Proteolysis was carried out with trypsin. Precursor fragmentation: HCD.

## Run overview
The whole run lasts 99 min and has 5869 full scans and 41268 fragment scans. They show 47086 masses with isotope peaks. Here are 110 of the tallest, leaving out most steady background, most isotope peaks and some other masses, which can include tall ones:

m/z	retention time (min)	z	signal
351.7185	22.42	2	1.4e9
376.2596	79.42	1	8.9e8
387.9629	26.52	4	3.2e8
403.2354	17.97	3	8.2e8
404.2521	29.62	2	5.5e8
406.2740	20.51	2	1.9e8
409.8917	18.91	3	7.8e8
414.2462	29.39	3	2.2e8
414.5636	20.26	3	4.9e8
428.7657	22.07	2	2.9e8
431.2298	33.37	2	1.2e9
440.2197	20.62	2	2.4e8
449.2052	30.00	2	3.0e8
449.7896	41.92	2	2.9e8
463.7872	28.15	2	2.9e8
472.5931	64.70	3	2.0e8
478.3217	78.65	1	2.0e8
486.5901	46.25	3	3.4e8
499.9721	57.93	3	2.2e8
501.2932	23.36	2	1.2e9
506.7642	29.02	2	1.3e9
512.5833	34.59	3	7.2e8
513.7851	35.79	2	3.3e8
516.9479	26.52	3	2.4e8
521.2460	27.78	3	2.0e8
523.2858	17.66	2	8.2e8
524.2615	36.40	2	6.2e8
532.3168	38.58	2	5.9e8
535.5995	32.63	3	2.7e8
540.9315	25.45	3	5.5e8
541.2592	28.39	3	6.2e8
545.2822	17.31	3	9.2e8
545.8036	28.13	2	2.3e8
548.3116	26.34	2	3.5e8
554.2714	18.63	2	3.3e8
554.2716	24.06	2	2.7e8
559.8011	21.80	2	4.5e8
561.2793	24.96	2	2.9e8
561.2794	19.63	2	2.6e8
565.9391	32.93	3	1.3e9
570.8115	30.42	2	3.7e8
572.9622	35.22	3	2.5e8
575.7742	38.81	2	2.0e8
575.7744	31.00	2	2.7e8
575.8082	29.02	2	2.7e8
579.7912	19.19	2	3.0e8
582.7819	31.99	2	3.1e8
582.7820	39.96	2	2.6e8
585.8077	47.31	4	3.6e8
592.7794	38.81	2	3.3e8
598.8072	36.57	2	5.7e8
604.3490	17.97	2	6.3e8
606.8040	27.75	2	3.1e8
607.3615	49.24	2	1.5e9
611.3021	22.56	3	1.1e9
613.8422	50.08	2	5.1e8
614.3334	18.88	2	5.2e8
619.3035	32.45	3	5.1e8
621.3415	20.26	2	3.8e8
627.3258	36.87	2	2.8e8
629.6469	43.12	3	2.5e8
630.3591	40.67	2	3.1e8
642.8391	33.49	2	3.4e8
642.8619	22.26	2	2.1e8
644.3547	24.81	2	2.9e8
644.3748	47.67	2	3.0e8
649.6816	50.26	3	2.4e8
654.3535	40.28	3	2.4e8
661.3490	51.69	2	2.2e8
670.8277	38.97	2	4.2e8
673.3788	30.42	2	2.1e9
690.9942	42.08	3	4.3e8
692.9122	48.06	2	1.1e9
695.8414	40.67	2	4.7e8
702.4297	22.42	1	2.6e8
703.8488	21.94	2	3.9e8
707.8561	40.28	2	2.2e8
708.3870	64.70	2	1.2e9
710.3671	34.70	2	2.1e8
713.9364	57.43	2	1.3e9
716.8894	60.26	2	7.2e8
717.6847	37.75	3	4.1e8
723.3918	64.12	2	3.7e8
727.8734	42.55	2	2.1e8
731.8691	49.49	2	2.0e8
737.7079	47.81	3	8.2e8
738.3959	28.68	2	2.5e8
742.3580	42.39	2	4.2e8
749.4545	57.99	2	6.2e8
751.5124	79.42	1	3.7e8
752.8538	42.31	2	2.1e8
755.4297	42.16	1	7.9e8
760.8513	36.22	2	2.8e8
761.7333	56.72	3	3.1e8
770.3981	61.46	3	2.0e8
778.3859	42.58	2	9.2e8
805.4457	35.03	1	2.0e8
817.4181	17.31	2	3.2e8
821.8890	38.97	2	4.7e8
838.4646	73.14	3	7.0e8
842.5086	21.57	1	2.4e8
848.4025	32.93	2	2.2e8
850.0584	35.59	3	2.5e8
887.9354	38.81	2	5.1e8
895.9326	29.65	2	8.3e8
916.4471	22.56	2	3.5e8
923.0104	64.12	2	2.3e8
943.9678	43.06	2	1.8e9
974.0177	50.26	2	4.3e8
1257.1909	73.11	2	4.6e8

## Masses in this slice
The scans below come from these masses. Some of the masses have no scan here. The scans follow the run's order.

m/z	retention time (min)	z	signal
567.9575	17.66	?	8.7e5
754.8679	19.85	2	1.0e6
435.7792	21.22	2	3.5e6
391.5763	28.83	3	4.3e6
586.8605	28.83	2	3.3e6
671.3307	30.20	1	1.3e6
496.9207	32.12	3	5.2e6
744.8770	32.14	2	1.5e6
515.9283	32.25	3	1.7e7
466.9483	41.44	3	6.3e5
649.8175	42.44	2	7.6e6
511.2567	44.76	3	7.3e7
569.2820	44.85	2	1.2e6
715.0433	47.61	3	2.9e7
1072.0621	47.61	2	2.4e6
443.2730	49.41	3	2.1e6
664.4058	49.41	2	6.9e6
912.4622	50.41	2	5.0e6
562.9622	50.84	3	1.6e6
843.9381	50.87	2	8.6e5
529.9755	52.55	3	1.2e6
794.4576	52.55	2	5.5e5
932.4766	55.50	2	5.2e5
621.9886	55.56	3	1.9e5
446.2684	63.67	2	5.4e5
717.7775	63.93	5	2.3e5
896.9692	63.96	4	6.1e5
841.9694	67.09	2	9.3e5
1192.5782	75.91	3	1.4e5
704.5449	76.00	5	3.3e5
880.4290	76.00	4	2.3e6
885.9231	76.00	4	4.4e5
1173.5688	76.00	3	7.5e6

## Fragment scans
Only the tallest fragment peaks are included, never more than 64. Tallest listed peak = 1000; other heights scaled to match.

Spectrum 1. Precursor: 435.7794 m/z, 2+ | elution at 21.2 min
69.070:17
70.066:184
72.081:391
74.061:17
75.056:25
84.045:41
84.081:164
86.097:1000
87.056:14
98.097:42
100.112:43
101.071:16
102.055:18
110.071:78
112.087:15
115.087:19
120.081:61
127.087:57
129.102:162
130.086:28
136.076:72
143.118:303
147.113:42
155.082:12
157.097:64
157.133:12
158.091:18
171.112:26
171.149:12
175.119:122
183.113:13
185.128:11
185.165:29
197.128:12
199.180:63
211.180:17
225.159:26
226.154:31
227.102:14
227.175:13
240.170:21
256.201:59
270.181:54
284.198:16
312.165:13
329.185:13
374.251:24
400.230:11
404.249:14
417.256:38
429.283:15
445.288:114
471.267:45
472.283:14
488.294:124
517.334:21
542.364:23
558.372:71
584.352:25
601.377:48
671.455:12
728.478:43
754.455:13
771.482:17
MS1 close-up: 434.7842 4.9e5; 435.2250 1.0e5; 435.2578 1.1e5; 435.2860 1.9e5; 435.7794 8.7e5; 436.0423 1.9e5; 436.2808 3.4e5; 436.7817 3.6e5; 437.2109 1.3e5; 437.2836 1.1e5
Suggested sequence: VGLIAAK(+43.01)R [good]
Assignments:
* 72.081 = imm V
* 86.097 = imm L/I
* 112.087 = imm R-NH3
* 129.102 = a2+
* 143.118 = int GL-CO
* 157.097 = b2+
* 157.133 = int IA-CO
* 158.091 = y1-NH3+
* 171.112 = int GL
* 175.119 = y1+
* 185.128 = int IA
* 199.180 = int LI-CO
* 227.175 = int LI
* 270.181 = b3+
* 284.198 = int GLI
* 400.230 = y3-NH3+
* 417.256 = y3+
* 471.267 = y4-NH3+
* 488.294 = y4+
* 584.352 = y5-NH3+
* 601.377 = y5+
* 754.455 = y7-NH3+
* 771.482 = y7+

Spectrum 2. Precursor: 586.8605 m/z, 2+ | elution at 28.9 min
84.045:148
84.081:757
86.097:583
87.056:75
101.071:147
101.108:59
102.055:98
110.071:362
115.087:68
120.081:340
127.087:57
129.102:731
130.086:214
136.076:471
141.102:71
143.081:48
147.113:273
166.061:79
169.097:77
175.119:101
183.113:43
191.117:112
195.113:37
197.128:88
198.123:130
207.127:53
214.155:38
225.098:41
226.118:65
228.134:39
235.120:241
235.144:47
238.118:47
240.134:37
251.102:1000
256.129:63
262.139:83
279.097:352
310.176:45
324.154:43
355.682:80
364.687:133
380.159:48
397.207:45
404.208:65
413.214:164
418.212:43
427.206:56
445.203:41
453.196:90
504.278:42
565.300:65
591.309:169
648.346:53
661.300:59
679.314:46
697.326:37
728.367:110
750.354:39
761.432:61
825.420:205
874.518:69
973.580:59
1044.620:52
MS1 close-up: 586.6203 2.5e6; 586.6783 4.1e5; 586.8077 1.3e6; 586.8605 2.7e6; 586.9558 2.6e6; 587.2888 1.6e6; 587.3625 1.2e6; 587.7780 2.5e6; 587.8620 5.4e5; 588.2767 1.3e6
Suggested sequence: KAVLINVPYR [firm]
Assignments:
* 84.081 = imm K-NH3
* 86.097 = imm L/I
* 87.056 = imm N
* 101.108 = a1+
* 136.076 = imm Y
* 175.119 = y1+
* 183.113 = b2-NH3+
* 418.212 = y3-NH3+
* 648.346 = y5+
* 761.432 = y6+
* 874.518 = y7+
* 973.580 = y8+
* 1044.620 = y9+
Likely interfering peptide: AFAHPPEELNSPASYK/3 at m/z 586.62, with y1+ 147.113, y2+ 310.176, y3+ 397.207, b4+ 427.206, y5+ 565.300, b7+ 750.354

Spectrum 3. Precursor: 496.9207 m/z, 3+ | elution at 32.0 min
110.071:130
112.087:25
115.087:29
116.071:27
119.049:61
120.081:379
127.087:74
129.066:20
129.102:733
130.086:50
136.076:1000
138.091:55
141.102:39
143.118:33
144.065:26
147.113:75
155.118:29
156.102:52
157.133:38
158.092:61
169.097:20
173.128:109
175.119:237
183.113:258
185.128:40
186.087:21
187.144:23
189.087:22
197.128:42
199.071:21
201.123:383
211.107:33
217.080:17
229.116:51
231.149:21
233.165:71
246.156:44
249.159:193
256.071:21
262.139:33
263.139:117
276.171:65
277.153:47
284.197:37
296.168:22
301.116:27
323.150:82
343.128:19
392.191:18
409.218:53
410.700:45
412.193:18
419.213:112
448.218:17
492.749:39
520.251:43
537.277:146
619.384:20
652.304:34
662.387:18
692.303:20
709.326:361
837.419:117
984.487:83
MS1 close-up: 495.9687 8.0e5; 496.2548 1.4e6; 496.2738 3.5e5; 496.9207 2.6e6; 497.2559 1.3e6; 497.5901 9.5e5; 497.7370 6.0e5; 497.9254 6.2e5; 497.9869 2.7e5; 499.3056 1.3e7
Suggested sequence: EVYLFKGDQYAR [firm]
Assignments:
* 112.087 = imm R-NH3
* 120.081 = imm F
* 136.076 = imm Y
* 158.092 = y1-NH3+
* 175.119 = y1+
* 201.123 = a2+
* 211.107 = b2-H2O+
* 229.116 = b2+
* 246.156 = y2+
* 249.159 = int YL-CO
* 263.139 = int VY
* 276.171 = int FK
* 277.153 = int YL
* 301.116 = int GDQ
* 392.191 = y3-NH3+
* 409.218 = y3+
* 410.700 = y7-NH3++
* 419.213 = y7++
* 448.218 = int FKGD
* 492.749 = y8++
* 520.251 = y4-NH3+
* 537.277 = y4+
* 652.304 = y5+
* 692.303 = y6-NH3+
* 709.326 = y6+
* 837.419 = y7+
* 984.487 = y8+

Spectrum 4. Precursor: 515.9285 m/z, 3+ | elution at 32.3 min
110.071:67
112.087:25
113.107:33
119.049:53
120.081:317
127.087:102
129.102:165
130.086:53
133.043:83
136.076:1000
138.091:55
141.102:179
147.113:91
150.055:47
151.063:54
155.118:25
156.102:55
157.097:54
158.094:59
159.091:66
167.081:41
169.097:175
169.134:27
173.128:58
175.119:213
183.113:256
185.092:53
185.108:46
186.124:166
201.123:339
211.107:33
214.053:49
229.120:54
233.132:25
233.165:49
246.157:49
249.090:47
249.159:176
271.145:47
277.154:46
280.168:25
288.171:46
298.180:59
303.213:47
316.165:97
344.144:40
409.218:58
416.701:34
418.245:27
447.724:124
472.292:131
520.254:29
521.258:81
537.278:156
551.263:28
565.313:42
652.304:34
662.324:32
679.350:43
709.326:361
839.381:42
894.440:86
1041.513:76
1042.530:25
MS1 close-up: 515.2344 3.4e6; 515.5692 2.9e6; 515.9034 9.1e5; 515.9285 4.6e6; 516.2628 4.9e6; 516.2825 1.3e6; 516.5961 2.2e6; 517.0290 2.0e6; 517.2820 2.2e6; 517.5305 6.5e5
Compared with scan 3, this peptide measures about 57.02 Da heavier. Shared peaks include that scan's b2+, y1+, y2+, y3+, y4+, y5+ and y6+. Shifted by that mass, divided by the ion's charge: scan 3's y7+ to 894.440, y7++ to 447.724, y8+ to 1041.513, y8++ to 521.258.
Suggested sequence: EVYLFK(+57.02)GDQYAR [fair]
Assignments:
* 112.087 = imm R-NH3
* 120.081 = imm F
* 136.076 = imm Y
* 158.094 = y1-NH3+
* 175.119 = y1+
* 201.123 = a2+
* 211.107 = b2-H2O+
* 229.120 = b2+
* 246.157 = y2+
* 249.159 = int YL-CO
* 277.154 = int YL
* 409.218 = y3+
* 447.724 = y7++
* 520.254 = y4-NH3+
* 521.258 = y8++
* 537.278 = y4+
* 652.304 = y5+
* 709.326 = y6+
* 894.440 = y7+
* 1041.513 = y8+

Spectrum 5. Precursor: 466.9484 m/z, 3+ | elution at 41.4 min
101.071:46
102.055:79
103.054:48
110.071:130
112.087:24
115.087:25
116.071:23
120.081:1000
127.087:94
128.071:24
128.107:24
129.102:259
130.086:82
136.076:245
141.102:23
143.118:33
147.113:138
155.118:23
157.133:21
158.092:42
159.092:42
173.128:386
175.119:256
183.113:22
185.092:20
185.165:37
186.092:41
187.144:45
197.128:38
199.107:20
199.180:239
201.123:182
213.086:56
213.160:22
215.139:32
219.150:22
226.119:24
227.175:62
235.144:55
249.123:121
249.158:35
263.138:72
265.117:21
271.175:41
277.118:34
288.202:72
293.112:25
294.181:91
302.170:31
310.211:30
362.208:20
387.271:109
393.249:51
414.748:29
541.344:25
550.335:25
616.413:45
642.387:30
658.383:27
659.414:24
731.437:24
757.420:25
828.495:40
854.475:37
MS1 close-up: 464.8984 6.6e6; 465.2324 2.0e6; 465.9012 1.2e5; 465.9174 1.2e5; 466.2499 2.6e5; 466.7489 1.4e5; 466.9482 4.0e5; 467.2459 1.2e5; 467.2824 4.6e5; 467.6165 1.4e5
Suggested sequence: no reliable match

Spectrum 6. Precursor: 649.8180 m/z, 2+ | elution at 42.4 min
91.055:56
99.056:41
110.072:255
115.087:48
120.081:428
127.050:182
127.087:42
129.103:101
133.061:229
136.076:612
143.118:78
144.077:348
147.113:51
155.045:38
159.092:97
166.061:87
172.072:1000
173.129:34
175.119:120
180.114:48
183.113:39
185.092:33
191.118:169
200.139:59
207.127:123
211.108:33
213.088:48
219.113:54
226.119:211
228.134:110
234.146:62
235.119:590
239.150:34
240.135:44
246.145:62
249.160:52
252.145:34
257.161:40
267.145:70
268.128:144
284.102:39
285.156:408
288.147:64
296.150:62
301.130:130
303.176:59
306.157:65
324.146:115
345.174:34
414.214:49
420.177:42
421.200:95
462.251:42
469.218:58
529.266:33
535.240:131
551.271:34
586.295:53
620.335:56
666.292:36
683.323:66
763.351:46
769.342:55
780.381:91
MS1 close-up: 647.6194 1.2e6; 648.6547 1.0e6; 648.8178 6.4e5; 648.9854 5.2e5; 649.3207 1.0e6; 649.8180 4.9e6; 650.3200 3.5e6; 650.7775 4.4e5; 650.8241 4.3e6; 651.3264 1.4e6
Suggested sequence: NGIYAPHWNIN [firm]
Assignments:
* 110.072 = imm H
* 133.061 = y1+
* 136.076 = imm Y
* 144.077 = a2+
* 155.045 = b2-NH3+
* 159.092 = imm W
* 172.072 = b2+
* 228.134 = y2-H2O+
* 235.119 = int PH
* 246.145 = y2+
* 257.161 = a3+
* 267.145 = b3-H2O+
* 268.128 = b3-NH3+
* 285.156 = b3+
* 296.150 = int HW-CO
* 301.130 = int WN
* 306.157 = int APH
* 324.146 = int HW
* 414.214 = int WNI
* 421.200 = int PHW
* 469.218 = int YAPH
* 535.240 = int PHWN
* 551.271 = int HWNI
* 683.323 = y5+
* 763.351 = y6-NH3+
* 780.381 = y6+

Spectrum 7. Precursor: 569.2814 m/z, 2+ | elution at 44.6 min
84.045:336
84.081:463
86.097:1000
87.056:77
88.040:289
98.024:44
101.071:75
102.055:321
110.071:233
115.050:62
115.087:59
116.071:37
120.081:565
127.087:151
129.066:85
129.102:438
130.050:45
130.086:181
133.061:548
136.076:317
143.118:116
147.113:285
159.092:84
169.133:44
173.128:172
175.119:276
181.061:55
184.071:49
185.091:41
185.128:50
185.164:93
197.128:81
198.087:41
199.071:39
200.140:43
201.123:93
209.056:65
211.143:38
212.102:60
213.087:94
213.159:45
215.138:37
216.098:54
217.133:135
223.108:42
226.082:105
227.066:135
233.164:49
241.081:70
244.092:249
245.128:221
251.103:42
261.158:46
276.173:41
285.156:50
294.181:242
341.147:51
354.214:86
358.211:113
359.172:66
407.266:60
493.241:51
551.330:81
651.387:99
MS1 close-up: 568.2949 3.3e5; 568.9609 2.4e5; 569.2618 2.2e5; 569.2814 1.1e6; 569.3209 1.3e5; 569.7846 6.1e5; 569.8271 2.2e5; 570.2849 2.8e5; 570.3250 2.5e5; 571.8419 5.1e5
Suggested sequence: DQENPFIFK [firm]
Assignments:
* 84.045 = imm E-H2O
* 84.081 = imm K-NH3
* 86.097 = imm L/I
* 87.056 = imm N
* 88.040 = a1+
* 101.071 = imm Q
* 102.055 = imm E
* 120.081 = imm F
* 129.102 = y1-H2O+
* 130.086 = y1-NH3+
* 147.113 = y1+
* 216.098 = a2+
* 226.082 = b2-H2O+
* 227.066 = b2-NH3+
* 244.092 = b2+
* 276.173 = y2-H2O+
* 294.181 = y2+
* 341.147 = int ENP
* 358.211 = int PFI
* 359.172 = int NPF
* 407.266 = y3+
* 651.387 = y5+

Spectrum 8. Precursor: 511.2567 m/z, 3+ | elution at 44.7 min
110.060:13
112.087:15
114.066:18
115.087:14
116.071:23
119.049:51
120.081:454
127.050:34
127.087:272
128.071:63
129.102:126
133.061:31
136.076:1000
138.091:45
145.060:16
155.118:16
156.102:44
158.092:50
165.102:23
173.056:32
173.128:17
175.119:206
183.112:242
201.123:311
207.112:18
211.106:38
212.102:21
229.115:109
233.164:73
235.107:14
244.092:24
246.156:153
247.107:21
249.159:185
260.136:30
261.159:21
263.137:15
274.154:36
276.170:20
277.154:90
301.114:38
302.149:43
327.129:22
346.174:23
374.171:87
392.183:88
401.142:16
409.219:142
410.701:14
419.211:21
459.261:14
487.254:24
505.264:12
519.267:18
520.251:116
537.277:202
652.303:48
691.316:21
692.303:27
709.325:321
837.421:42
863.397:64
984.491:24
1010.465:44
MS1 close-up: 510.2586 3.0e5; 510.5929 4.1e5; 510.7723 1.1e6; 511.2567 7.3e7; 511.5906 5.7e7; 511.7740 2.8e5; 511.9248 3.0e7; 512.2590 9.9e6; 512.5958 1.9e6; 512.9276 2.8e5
Suggested sequence: no peptide assigned

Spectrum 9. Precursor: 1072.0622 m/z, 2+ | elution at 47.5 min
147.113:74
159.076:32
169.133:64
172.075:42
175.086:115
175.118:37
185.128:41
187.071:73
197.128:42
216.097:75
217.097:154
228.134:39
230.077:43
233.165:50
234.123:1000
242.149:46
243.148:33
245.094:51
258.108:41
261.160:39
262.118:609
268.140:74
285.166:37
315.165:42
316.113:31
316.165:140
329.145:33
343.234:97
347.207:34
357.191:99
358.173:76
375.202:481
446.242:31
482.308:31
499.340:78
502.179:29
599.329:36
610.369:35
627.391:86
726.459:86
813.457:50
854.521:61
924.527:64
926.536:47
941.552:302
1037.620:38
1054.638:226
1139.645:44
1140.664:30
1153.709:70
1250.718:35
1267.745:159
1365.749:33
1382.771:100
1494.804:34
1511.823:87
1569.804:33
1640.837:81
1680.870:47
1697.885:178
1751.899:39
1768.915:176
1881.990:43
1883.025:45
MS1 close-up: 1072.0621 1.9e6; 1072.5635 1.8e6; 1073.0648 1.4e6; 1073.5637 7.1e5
Suggested sequence: NFLAGEEDNVISQVQRPVK [firm]
Assignments:
* 147.113 = y1+
* 159.076 = int GE-CO
* 169.133 = int PV-CO
* 185.128 = int LA
* 187.071 = int GE
* 197.128 = int PV
* 216.097 = int SQ
* 228.134 = int QV
* 230.077 = int DN
* 233.165 = int FL-CO
* 234.123 = a2+
* 242.149 = int LAG
* 245.094 = b2-NH3+
* 258.108 = int AGE
* 261.160 = int FL
* 262.118 = b2+
* 285.166 = int QR
* 315.165 = int SQV
* 316.113 = int GEE
* 329.145 = int DNV
* 343.234 = y3+
* 347.207 = a3+
* 357.191 = b3-H2O+
* 358.173 = b3-NH3+
* 375.202 = b3+
* 446.242 = b4+
* 482.308 = y4-NH3+
* 499.340 = y4+
* 610.369 = y5-NH3+
* 627.391 = y5+
* 726.459 = y6+
* 854.521 = y7+
* 924.527 = y8-NH3+
* 941.552 = y8+
* 1037.620 = y9-NH3+
* 1054.638 = y9+
* 1153.709 = y10+
* 1250.718 = y11-NH3+
* 1267.745 = y11+
* 1365.749 = y12-NH3+
* 1382.771 = y12+
* 1494.804 = y13-NH3+
* 1511.823 = y13+
* 1680.870 = y15-NH3+
* 1697.885 = y15+
* 1751.899 = y16-NH3+
* 1768.915 = y16+
* 1881.990 = y17+

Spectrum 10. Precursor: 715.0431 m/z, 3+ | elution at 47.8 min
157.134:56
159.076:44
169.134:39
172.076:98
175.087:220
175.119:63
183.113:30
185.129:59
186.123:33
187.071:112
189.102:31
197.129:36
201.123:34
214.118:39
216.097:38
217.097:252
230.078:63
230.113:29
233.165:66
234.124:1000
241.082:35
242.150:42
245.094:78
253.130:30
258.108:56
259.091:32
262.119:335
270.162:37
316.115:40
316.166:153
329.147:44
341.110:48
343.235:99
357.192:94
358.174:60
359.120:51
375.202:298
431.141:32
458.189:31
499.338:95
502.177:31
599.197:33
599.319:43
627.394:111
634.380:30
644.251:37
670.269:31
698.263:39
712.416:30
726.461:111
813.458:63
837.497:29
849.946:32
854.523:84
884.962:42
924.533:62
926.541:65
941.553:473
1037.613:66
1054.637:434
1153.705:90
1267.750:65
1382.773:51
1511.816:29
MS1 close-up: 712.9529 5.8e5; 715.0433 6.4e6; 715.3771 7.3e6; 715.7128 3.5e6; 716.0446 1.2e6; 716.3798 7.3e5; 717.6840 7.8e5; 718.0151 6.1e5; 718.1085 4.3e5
The same neutral mass as scan 9, in a different charge state and at about the same time. Recurring here: that scan's y6+, y7+, y8+, y9+, y10+, y11+, y12+ and y13+.
Suggested sequence: NFLAGEEDNVISQVQRPVK [firm]
Assignments:
* 157.134 = int LA-CO
* 159.076 = int GE-CO
* 169.134 = int PV-CO
* 183.113 = int IS-H2O
* 185.129 = int LA
* 186.123 = int NV-CO
* 187.071 = int GE
* 197.129 = int PV
* 201.123 = int IS
* 214.118 = int NV
* 216.097 = int SQ
* 230.078 = int DN
* 234.124 = a2+
* 241.082 = int EE-H2O
* 242.150 = int LAG
* 245.094 = b2-NH3+
* 258.108 = int AGE
* 259.091 = int EE
* 262.119 = b2+
* 316.115 = int GEE
* 329.147 = int DNV
* 341.110 = int EDN-H2O
* 343.235 = y3+
* 357.192 = b3-H2O+
* 358.174 = b3-NH3+
* 359.120 = int EDN
* 375.202 = b3+
* 431.141 = int GEED
* 458.189 = int EDNV
* 499.338 = y4+
* 627.394 = y5+
* 634.380 = y11++
* 726.461 = y6+
* 837.497 = y7-NH3+
* 854.523 = y7+
* 884.962 = y16++
* 924.533 = y8-NH3+
* 941.553 = y8+
* 1037.613 = y9-NH3+
* 1054.637 = y9+
* 1153.705 = y10+
* 1267.750 = y11+
* 1382.773 = y12+
* 1511.816 = y13+

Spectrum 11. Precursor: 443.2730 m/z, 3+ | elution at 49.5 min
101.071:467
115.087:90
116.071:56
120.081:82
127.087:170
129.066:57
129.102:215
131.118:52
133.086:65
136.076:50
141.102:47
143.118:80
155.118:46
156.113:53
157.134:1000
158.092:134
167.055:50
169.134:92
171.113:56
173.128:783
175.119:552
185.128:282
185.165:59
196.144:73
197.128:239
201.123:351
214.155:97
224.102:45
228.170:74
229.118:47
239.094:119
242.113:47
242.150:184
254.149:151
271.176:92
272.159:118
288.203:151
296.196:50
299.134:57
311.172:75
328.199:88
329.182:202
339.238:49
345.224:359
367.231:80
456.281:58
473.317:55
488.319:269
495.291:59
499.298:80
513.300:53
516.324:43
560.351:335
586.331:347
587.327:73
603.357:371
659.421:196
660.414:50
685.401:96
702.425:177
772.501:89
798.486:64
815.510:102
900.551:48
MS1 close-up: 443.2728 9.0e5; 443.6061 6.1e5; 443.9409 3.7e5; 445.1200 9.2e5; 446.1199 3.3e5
Suggested sequence: ALSLQLVSK(+43.01)GIR [good]
Assignments:
* 101.071 = imm Q
* 143.118 = int GI-CO
* 157.134 = a2+
* 158.092 = y1-NH3+
* 171.113 = int GI
* 173.128 = int LS-CO
* 175.119 = y1+
* 185.128 = b2+
* 201.123 = int LS
* 214.155 = int LQ-CO
* 242.150 = int LQ
* 254.149 = b3-H2O+
* 271.176 = y2-NH3+
* 272.159 = b3+
* 288.203 = y2+
* 311.172 = int SLQ-H2O
* 328.199 = y3-NH3+
* 329.182 = int SLQ
* 345.224 = y3+
* 367.231 = b4-H2O+
* 495.291 = b5-H2O+
* 499.298 = y4-NH3+
* 513.300 = b5+
* 516.324 = y4+
* 586.331 = y5-NH3+
* 603.357 = y5+
* 685.401 = y6-NH3+
* 702.425 = y6+
* 798.486 = y7-NH3+
* 815.510 = y7+

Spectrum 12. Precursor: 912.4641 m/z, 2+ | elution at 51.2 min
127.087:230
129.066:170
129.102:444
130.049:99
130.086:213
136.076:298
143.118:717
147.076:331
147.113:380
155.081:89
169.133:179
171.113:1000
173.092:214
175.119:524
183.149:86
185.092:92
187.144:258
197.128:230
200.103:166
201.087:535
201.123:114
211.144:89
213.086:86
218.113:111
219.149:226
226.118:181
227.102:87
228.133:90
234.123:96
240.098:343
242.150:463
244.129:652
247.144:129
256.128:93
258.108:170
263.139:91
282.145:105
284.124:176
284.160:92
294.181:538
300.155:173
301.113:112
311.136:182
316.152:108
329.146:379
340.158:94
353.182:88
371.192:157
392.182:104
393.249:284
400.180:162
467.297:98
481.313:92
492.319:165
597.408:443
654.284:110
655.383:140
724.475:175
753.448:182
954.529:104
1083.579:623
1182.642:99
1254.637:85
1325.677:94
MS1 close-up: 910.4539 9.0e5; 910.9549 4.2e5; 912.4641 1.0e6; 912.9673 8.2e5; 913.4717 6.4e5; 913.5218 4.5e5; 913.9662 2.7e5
Suggested sequence: AVAEQAGNEGLEYVVFK [firm]
Assignments:
* 129.102 = y1-H2O+
* 130.086 = y1-NH3+
* 136.076 = imm Y
* 143.118 = a2+
* 147.113 = y1+
* 171.113 = b2+
* 242.150 = b3+
* 282.145 = int VAE-H2O
* 294.181 = y2+
* 300.155 = int VAE
* 301.113 = int GNE
* 311.136 = int AEQ-H2O
* 329.146 = int AEQ
* 353.182 = b4-H2O+
* 371.192 = b4+
* 392.182 = int EYV
* 393.249 = y3+
* 400.180 = int AEQA
* 492.319 = y4+
* 655.383 = y5+
* 954.529 = y8+
* 1083.579 = y9+
* 1254.637 = y11+
* 1325.677 = y12+

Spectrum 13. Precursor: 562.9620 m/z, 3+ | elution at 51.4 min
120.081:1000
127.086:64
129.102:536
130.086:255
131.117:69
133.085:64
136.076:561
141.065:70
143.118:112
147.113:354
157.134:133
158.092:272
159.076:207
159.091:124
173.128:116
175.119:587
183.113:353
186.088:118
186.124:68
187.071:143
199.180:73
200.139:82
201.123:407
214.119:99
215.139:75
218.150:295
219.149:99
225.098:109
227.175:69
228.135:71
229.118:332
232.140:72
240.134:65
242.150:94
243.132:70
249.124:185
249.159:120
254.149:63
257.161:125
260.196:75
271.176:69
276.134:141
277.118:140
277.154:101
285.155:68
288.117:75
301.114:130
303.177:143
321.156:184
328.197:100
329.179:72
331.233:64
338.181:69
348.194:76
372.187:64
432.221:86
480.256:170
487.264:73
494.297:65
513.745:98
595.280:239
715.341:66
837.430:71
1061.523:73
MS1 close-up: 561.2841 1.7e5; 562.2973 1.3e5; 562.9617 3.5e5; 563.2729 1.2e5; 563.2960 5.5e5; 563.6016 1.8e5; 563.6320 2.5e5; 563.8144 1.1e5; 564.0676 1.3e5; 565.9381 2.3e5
Suggested sequence: LDAGGVLSHTFELEAK [good]
Assignments:
* 120.081 = imm F
* 129.102 = y1-H2O+
* 130.086 = y1-NH3+
* 147.113 = y1+
* 186.088 = int AGG
* 200.139 = y2-H2O+
* 201.123 = a2+
* 214.119 = int GGV
* 218.150 = y2+
* 229.118 = b2+
* 285.155 = int AGGV
* 301.114 = int DAGG
* 329.179 = y3-H2O+
* 338.181 = int LSH
* 837.430 = y7+
* 1061.523 = y9+

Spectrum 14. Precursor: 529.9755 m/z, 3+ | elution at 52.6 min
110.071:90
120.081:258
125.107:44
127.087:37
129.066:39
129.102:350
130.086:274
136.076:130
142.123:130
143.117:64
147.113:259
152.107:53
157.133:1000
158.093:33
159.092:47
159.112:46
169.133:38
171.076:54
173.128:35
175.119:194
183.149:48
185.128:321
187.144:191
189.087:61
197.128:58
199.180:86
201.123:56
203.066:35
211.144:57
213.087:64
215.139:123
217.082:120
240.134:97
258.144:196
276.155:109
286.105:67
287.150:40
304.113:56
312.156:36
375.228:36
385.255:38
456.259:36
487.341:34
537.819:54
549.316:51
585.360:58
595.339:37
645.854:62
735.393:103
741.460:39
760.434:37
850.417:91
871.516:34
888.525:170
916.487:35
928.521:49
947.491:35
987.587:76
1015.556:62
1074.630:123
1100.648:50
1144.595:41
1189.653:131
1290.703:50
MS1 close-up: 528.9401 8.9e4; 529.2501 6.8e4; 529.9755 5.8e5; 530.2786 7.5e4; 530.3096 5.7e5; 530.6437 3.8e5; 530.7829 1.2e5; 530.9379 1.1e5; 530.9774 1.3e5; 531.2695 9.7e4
Suggested sequence: ALLTDSVFRPLVEK [firm]
Assignments:
* 120.081 = imm F
* 129.102 = y1-H2O+
* 130.086 = y1-NH3+
* 147.113 = y1+
* 157.133 = a2+
* 183.149 = int PL-CO
* 185.128 = b2+
* 187.144 = int LT-CO
* 189.087 = int TD-CO
* 197.128 = int LT-H2O
* 203.066 = int DS
* 211.144 = int PL
* 215.139 = int LT
* 217.082 = int TD
* 258.144 = y2-H2O+
* 276.155 = y2+
* 286.105 = int TDS-H2O
* 304.113 = int TDS
* 375.228 = y3+
* 537.819 = y9++
* 585.360 = y5+
* 645.854 = y11++
* 741.460 = y6+
* 888.525 = y7+
* 987.587 = y8+
* 1074.630 = y9+
* 1189.653 = y10+
* 1290.703 = y11+

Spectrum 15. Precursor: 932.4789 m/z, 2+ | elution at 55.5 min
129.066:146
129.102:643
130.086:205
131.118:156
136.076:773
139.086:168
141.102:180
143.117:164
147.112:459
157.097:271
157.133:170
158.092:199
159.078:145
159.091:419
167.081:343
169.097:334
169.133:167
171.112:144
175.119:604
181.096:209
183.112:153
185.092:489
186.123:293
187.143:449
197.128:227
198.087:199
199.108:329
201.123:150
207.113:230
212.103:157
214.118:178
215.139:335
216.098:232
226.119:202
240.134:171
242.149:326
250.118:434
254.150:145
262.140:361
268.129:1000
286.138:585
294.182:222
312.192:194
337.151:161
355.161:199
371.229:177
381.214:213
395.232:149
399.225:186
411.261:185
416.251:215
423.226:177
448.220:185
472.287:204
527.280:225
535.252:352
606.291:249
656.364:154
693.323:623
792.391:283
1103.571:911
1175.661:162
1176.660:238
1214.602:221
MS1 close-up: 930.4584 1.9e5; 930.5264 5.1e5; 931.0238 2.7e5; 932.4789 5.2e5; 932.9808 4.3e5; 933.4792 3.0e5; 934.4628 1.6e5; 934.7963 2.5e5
Suggested sequence: FSPSTLQPTIVSASWDK [firm]
Assignments:
* 129.102 = y1-H2O+
* 130.086 = y1-NH3+
* 147.112 = y1+
* 159.091 = imm W
* 207.113 = a2+
* 262.140 = y2+
* 268.129 = int PST-H2O
* 286.138 = int PST
* 294.182 = int PTI-H2O
* 312.192 = int PTI
* 371.229 = int IVSA
* 399.225 = int PSTL
* 411.261 = int PTIV
* 448.220 = y3+
* 527.280 = int PSTLQ
* 535.252 = y4+
* 606.291 = y5+
* 693.323 = y6+
* 792.391 = y7+
* 1103.571 = y10+
* 1214.602 = y11-NH3+

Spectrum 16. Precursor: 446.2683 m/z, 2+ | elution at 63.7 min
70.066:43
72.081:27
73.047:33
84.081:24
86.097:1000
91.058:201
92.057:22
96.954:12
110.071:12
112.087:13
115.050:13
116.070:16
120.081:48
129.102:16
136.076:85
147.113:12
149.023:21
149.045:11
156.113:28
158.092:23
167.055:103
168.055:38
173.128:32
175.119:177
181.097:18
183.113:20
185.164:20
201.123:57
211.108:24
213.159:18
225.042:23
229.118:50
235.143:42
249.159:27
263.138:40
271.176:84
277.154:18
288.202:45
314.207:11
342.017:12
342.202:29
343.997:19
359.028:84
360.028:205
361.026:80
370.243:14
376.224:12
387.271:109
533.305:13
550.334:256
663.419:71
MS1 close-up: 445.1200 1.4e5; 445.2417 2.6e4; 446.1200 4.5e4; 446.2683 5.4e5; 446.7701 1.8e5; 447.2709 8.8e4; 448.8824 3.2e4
Suggested sequence: EVLYVLR [tentative]; else EVLYVIR [tentative]
Assignments, taking the likeliest candidate:
* 72.081 = imm V
* 86.097 = imm L/I
* 112.087 = imm R-NH3
* 136.076 = imm Y
* 158.092 = y1-NH3+
* 175.119 = y1+
* 185.164 = int VL-CO
* 201.123 = a2+
* 211.108 = b2-H2O+
* 213.159 = int VL
* 229.118 = b2+
* 235.143 = int YV-CO
* 249.159 = int LY-CO
* 263.138 = int YV
* 271.176 = y2-NH3+
* 277.154 = int LY
* 288.202 = y2+
* 314.207 = a3+
* 342.202 = b3+
* 370.243 = y3-NH3+
* 376.224 = int VLY
* 387.271 = y3+
* 533.305 = y4-NH3+
* 550.334 = y4+
* 663.419 = y5+

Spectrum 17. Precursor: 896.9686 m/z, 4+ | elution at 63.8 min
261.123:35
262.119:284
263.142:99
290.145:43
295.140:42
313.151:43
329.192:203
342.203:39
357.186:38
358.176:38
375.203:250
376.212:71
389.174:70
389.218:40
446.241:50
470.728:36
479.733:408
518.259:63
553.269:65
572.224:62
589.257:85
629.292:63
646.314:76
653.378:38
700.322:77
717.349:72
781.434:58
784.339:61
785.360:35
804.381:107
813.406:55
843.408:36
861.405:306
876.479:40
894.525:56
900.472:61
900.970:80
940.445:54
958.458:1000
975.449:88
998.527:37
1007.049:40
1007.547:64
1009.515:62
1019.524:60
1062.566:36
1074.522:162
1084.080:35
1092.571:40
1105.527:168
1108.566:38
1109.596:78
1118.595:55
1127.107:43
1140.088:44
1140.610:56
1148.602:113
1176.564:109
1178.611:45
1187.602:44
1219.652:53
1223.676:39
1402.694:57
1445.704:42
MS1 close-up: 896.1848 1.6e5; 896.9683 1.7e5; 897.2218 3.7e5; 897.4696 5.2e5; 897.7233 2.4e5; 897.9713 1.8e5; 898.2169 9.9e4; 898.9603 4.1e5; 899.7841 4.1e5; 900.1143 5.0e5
Suggested sequence: NFLAGDKDNVISQIQRPVK(+43.01)ELAFPGSAQEVDR [good]
Assignments:
* 262.119 = b2+
* 290.145 = y2+
* 313.151 = int PGSA
* 357.186 = b3-H2O+
* 358.176 = b3-NH3+
* 375.203 = b3+
* 389.218 = y3+
* 446.241 = b4+
* 470.728 = y9-H2O++
* 479.733 = y9++
* 518.259 = y4+
* 553.269 = y10++
* 629.292 = y5-NH3+
* 646.314 = y5+
* 700.322 = y6-NH3+
* 717.349 = y6+
* 804.381 = y7+
* 813.406 = b15-H2O++
* 843.408 = b8-H2O+
* 861.405 = b8+
* 876.479 = b23+++
* 900.472 = b16++
* 900.970 = b16++ 13C
* 940.445 = y9-H2O+
* 958.458 = y9+
* 975.449 = b9+
* 998.527 = b18++
* 1074.522 = b10+
* 1084.080 = b19++
* 1105.527 = y10+
* 1140.088 = b20-NH3++
* 1148.602 = b20++
* 1176.564 = y11+
* 1187.602 = b11+
* 1402.694 = b13+

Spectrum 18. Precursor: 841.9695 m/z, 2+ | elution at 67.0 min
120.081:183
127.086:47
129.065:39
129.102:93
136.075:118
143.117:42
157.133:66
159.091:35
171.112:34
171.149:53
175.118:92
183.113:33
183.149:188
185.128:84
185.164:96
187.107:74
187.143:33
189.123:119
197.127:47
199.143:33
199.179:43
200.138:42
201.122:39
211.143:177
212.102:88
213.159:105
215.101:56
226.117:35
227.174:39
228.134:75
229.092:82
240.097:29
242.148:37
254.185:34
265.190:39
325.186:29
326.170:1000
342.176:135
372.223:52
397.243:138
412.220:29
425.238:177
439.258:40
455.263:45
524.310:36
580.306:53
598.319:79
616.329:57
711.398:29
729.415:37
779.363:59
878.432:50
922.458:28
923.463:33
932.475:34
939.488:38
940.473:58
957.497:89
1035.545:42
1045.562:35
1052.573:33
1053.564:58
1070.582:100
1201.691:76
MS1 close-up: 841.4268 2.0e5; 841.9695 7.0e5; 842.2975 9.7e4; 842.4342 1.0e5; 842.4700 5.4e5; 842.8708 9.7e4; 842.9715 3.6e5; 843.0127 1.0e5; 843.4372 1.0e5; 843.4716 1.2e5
Suggested sequence: LAGTSSVINNLPLDVVA [good]
Assignments:
* 157.133 = a2+
* 171.112 = y2-H2O+
* 185.128 = b2+
* 189.123 = y2+
* 242.148 = b3+
* 325.186 = b4-H2O+
* 412.220 = b5-H2O+
* 598.319 = b7-H2O+
* 616.329 = b7+
* 711.398 = b8-H2O+
* 729.415 = b8+
* 939.488 = b10-H2O+
* 940.473 = b10-NH3+
* 957.497 = b10+
* 1052.573 = b11-H2O+
* 1053.564 = b11-NH3+
* 1070.582 = b11+

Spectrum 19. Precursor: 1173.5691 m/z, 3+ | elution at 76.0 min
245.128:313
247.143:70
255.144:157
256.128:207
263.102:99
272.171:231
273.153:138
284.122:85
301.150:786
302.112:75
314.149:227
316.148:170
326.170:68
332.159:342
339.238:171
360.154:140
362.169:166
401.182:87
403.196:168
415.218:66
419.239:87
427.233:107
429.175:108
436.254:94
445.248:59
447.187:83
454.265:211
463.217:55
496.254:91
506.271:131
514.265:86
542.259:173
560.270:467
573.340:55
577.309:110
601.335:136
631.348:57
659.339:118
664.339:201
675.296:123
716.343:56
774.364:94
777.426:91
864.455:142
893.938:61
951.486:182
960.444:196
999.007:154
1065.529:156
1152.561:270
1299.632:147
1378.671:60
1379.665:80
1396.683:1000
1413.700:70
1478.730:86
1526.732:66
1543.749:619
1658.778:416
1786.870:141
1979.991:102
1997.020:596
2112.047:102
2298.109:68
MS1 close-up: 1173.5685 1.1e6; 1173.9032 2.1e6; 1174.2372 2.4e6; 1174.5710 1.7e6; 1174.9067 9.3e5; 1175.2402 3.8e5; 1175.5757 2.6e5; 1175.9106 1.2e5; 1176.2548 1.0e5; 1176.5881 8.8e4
Suggested sequence: SNVFDPFSLDVWDPLKDFPFSNSSLSASFPR [firm]
Assignments:
* 245.128 = y4-NH3++
* 247.143 = int VF
* 255.144 = y2-NH3+
* 263.102 = int FD
* 272.171 = y2+
* 273.153 = a3+
* 284.122 = b3-NH3+
* 301.150 = b3+
* 302.112 = int WD
* 314.149 = int PFS-H2O
* 316.148 = int SLD
* 326.170 = int DPL
* 332.159 = int PFS
* 339.238 = int PLK
* 360.154 = int FDP
* 362.169 = int VFD
* 401.182 = int DVW
* 403.196 = int ASFP
* 415.218 = int SLDV
* 419.239 = y3+
* 447.187 = int DPFS
* 454.265 = int DPLK
* 463.217 = int FSLD
* 506.271 = y4+
* 514.265 = int LDVW
* 560.270 = int PFSLD
* 577.309 = y5+
* 601.335 = int PLKDF
* 659.339 = int PFSLDV
* 664.339 = y6+
* 777.426 = y7+
* 864.455 = y8+
* 893.938 = y16++
* 951.486 = y9+
* 999.007 = y18++
* 1065.529 = y10+
* 1152.561 = y11+
* 1299.632 = y12+
* 1378.671 = y13-H2O+
* 1379.665 = y13-NH3+
* 1396.683 = y13+
* 1478.730 = y26++
* 1526.732 = y14-NH3+
* 1543.749 = y14+
* 1658.778 = y15+
* 1786.870 = y16+
* 1979.991 = y18-NH3+
* 1997.020 = y18+
* 2112.047 = y19+
* 2298.109 = y20+

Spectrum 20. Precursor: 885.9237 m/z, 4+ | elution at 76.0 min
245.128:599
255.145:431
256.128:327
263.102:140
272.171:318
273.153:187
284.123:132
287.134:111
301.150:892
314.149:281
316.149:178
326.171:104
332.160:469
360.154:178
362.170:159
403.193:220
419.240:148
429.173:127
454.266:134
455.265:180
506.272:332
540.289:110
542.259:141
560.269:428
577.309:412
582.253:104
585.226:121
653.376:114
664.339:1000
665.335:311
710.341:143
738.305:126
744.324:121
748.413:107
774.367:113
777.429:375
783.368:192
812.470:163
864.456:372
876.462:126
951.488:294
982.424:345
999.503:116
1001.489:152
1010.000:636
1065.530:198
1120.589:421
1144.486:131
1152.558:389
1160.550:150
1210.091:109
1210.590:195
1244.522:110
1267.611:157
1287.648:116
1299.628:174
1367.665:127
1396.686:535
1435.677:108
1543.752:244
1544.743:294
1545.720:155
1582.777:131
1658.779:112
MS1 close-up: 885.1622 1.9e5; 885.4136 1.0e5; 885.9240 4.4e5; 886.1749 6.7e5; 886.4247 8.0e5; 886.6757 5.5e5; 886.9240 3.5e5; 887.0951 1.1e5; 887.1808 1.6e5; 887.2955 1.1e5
Relative to scan 19, the neutral mass is about 21.98 Da heavier. Shared peaks include scan 19's y8+, y9+, y10+, y11+, y12+, y13+, y14+ and y15+.
Suggested sequence: SNVFDPFSLDVWDPLKDFPFSNSSLSASFPR + a sodium ion in place of a proton (+21.982 Da) (site open) [good]
Assignments:
* 245.128 = y4-NH3++
* 255.145 = y2-NH3+
* 263.102 = int FD
* 272.171 = y2+
* 273.153 = a3+
* 284.123 = b3-NH3+
* 301.150 = b3+
* 314.149 = int PFS-H2O
* 316.149 = int SLD
* 332.160 = int PFS
* 360.154 = int FDP
* 362.170 = int VFD
* 419.240 = y3+
* 454.266 = int PLKD
* 506.272 = y4+
* 560.269 = int PFSLD
* 577.309 = y5+
* 664.339 = y6+
* 777.429 = y7+
* 864.456 = y8+
* 951.488 = y9+
* 1065.530 = y10+
* 1152.558 = y11+
* 1160.550 = y20++
* 1210.091 = y21++
* 1210.590 = y21++ 13C
* 1267.611 = y22++
* 1299.628 = y12+
* 1367.665 = y24++
* 1396.686 = y13+
* 1543.752 = y14+
* 1544.743 = y14+ 13C
* 1658.779 = y15+

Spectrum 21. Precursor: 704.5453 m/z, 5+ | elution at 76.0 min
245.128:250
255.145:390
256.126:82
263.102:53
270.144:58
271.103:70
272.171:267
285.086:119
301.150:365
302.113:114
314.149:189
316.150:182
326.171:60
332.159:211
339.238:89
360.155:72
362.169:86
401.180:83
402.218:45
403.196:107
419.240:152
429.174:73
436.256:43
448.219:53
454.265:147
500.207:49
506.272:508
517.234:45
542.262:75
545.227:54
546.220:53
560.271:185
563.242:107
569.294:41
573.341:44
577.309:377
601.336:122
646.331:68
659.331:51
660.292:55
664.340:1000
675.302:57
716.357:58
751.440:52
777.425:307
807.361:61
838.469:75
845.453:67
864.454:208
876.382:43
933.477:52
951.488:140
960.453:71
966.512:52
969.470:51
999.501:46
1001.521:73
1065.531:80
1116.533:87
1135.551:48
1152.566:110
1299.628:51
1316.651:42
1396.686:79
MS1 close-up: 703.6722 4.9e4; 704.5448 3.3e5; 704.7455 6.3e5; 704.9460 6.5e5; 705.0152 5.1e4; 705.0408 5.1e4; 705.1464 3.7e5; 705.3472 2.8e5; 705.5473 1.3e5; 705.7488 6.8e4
The same neutral mass as scan 19, in a different charge state and at about the same time. Shared peaks include that scan's y6+, y7+, y8+, y9+, y10+, y11+, y12+ and y13+.
Suggested sequence: SNVFDPFSLDVWDPLKDFPFSNSSLSASFPR [firm]
Assignments:
* 245.128 = y4-NH3++
* 255.145 = y2-NH3+
* 263.102 = int FD
* 272.171 = y2+
* 301.150 = b3+
* 302.113 = int WD
* 314.149 = int PFS-H2O
* 316.150 = int SLD
* 326.171 = int DPL
* 332.159 = int PFS
* 339.238 = int PLK
* 360.155 = int FDP
* 362.169 = int VFD
* 401.180 = int DVW
* 402.218 = y3-NH3+
* 403.196 = int ASFP
* 419.240 = y3+
* 448.219 = b4+
* 454.265 = int DPLK
* 506.272 = y4+
* 546.220 = b5-NH3+
* 560.271 = int PFSLD
* 563.242 = b5+
* 577.309 = y5+
* 601.336 = int PLKDF
* 646.331 = y6-H2O+
* 660.292 = b6+
* 664.340 = y6+
* 777.425 = y7+
* 807.361 = b7+
* 864.454 = y8+
* 876.382 = b8-H2O+
* 933.477 = y9-H2O+
* 951.488 = y9+
* 1065.531 = y10+
* 1152.566 = y11+
* 1299.628 = y12+
* 1396.686 = y13+

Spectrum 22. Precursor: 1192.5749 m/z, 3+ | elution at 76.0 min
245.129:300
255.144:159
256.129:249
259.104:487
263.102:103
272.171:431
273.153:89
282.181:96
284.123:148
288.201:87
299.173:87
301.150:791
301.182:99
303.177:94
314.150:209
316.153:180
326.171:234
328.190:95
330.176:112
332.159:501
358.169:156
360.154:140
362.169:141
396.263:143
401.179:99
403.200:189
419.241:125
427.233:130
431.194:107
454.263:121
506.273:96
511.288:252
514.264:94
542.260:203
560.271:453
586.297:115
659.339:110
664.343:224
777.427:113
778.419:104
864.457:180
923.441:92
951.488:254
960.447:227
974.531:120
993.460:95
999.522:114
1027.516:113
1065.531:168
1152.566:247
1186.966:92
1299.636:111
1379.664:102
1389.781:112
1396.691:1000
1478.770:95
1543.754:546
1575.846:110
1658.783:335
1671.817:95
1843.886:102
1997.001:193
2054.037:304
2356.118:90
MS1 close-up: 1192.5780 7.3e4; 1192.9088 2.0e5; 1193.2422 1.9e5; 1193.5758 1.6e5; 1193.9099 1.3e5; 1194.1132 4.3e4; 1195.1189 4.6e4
Compared with scan 21, the neutral mass is about 57.01 Da heavier. Shared peaks include scan 21's y6+, y7+, y8+, y9+, y10+, y11+, y12+ and y13+.
Suggested sequence: SNVFDPFSLDVWDPLK(+57.02)DFPFSNSSLSASFPR [fair]
Assignments:
* 245.129 = y4-NH3++
* 255.144 = y2-NH3+
* 263.102 = int FD
* 272.171 = y2+
* 273.153 = a3+
* 284.123 = b3-NH3+
* 301.150 = b3+
* 314.150 = int PFS-H2O
* 316.153 = int SLD
* 326.171 = int DPL
* 328.190 = int LDV
* 332.159 = int PFS
* 360.154 = int FDP
* 362.169 = int VFD
* 396.263 = int PLK(+57.02)
* 403.200 = int ASFP
* 419.241 = y3+
* 431.194 = b4-NH3+
* 506.273 = y4+
* 511.288 = int DPLK(+57.02)
* 514.264 = int LDVW
* 560.271 = int PFSLD
* 659.339 = int PFSLDV
* 664.343 = y6+
* 777.427 = y7+
* 864.457 = y8+
* 951.488 = y9+
* 1027.516 = y18++
* 1065.531 = y10+
* 1152.566 = y11+
* 1299.636 = y12+
* 1379.664 = y13-NH3+
* 1396.691 = y13+
* 1543.754 = y14+
* 1658.783 = y15+
* 1843.886 = y16+
* 2054.037 = y18+

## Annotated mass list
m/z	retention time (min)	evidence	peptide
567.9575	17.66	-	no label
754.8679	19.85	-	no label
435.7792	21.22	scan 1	VGLIAAK(+43.01)R
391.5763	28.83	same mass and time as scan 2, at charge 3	KAVLINVPYR
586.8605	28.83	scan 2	KAVLINVPYR
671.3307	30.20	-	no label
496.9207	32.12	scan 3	EVYLFKGDQYAR
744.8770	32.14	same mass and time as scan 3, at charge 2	EVYLFKGDQYAR
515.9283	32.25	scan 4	EVYLFK(+57.02)GDQYAR (uncertain)
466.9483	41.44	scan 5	no label
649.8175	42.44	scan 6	NGIYAPHWNIN
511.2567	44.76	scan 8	no label
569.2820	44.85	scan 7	DQENPFIFK
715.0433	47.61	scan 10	NFLAGEEDNVISQVQRPVK
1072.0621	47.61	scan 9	NFLAGEEDNVISQVQRPVK
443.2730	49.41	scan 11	ALSLQLVSK(+43.01)GIR
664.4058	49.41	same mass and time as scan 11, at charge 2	ALSLQLVSK(+43.01)GIR
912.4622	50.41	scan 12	AVAEQAGNEGLEYVVFK
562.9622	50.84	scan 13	LDAGGVLSHTFELEAK
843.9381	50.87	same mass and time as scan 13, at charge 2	LDAGGVLSHTFELEAK
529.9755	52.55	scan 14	ALLTDSVFRPLVEK
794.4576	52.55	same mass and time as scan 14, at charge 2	ALLTDSVFRPLVEK
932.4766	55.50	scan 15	FSPSTLQPTIVSASWDK
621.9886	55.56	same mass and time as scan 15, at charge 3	FSPSTLQPTIVSASWDK
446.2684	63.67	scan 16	EVLYVLR (I or L uncertain)
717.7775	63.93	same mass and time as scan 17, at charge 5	NFLAGDKDNVISQIQRPVK(+43.01)ELAFPGSAQEVDR
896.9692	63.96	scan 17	NFLAGDKDNVISQIQRPVK(+43.01)ELAFPGSAQEVDR
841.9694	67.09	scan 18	LAGTSSVINNLPLDVVA
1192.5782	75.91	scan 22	SNVFDPFSLDVWDPLK(+57.02)DFPFSNSSLSASFPR (uncertain)
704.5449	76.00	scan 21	SNVFDPFSLDVWDPLKDFPFSNSSLSASFPR
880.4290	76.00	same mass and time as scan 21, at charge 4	SNVFDPFSLDVWDPLKDFPFSNSSLSASFPR
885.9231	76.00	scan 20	SNVFDPFSLDVWDPLKDFPFSNSSLSASFPR and a sodium ion in place of a proton (+21.982 Da), position not fixed by the fragments
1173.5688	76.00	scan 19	SNVFDPFSLDVWDPLKDFPFSNSSLSASFPR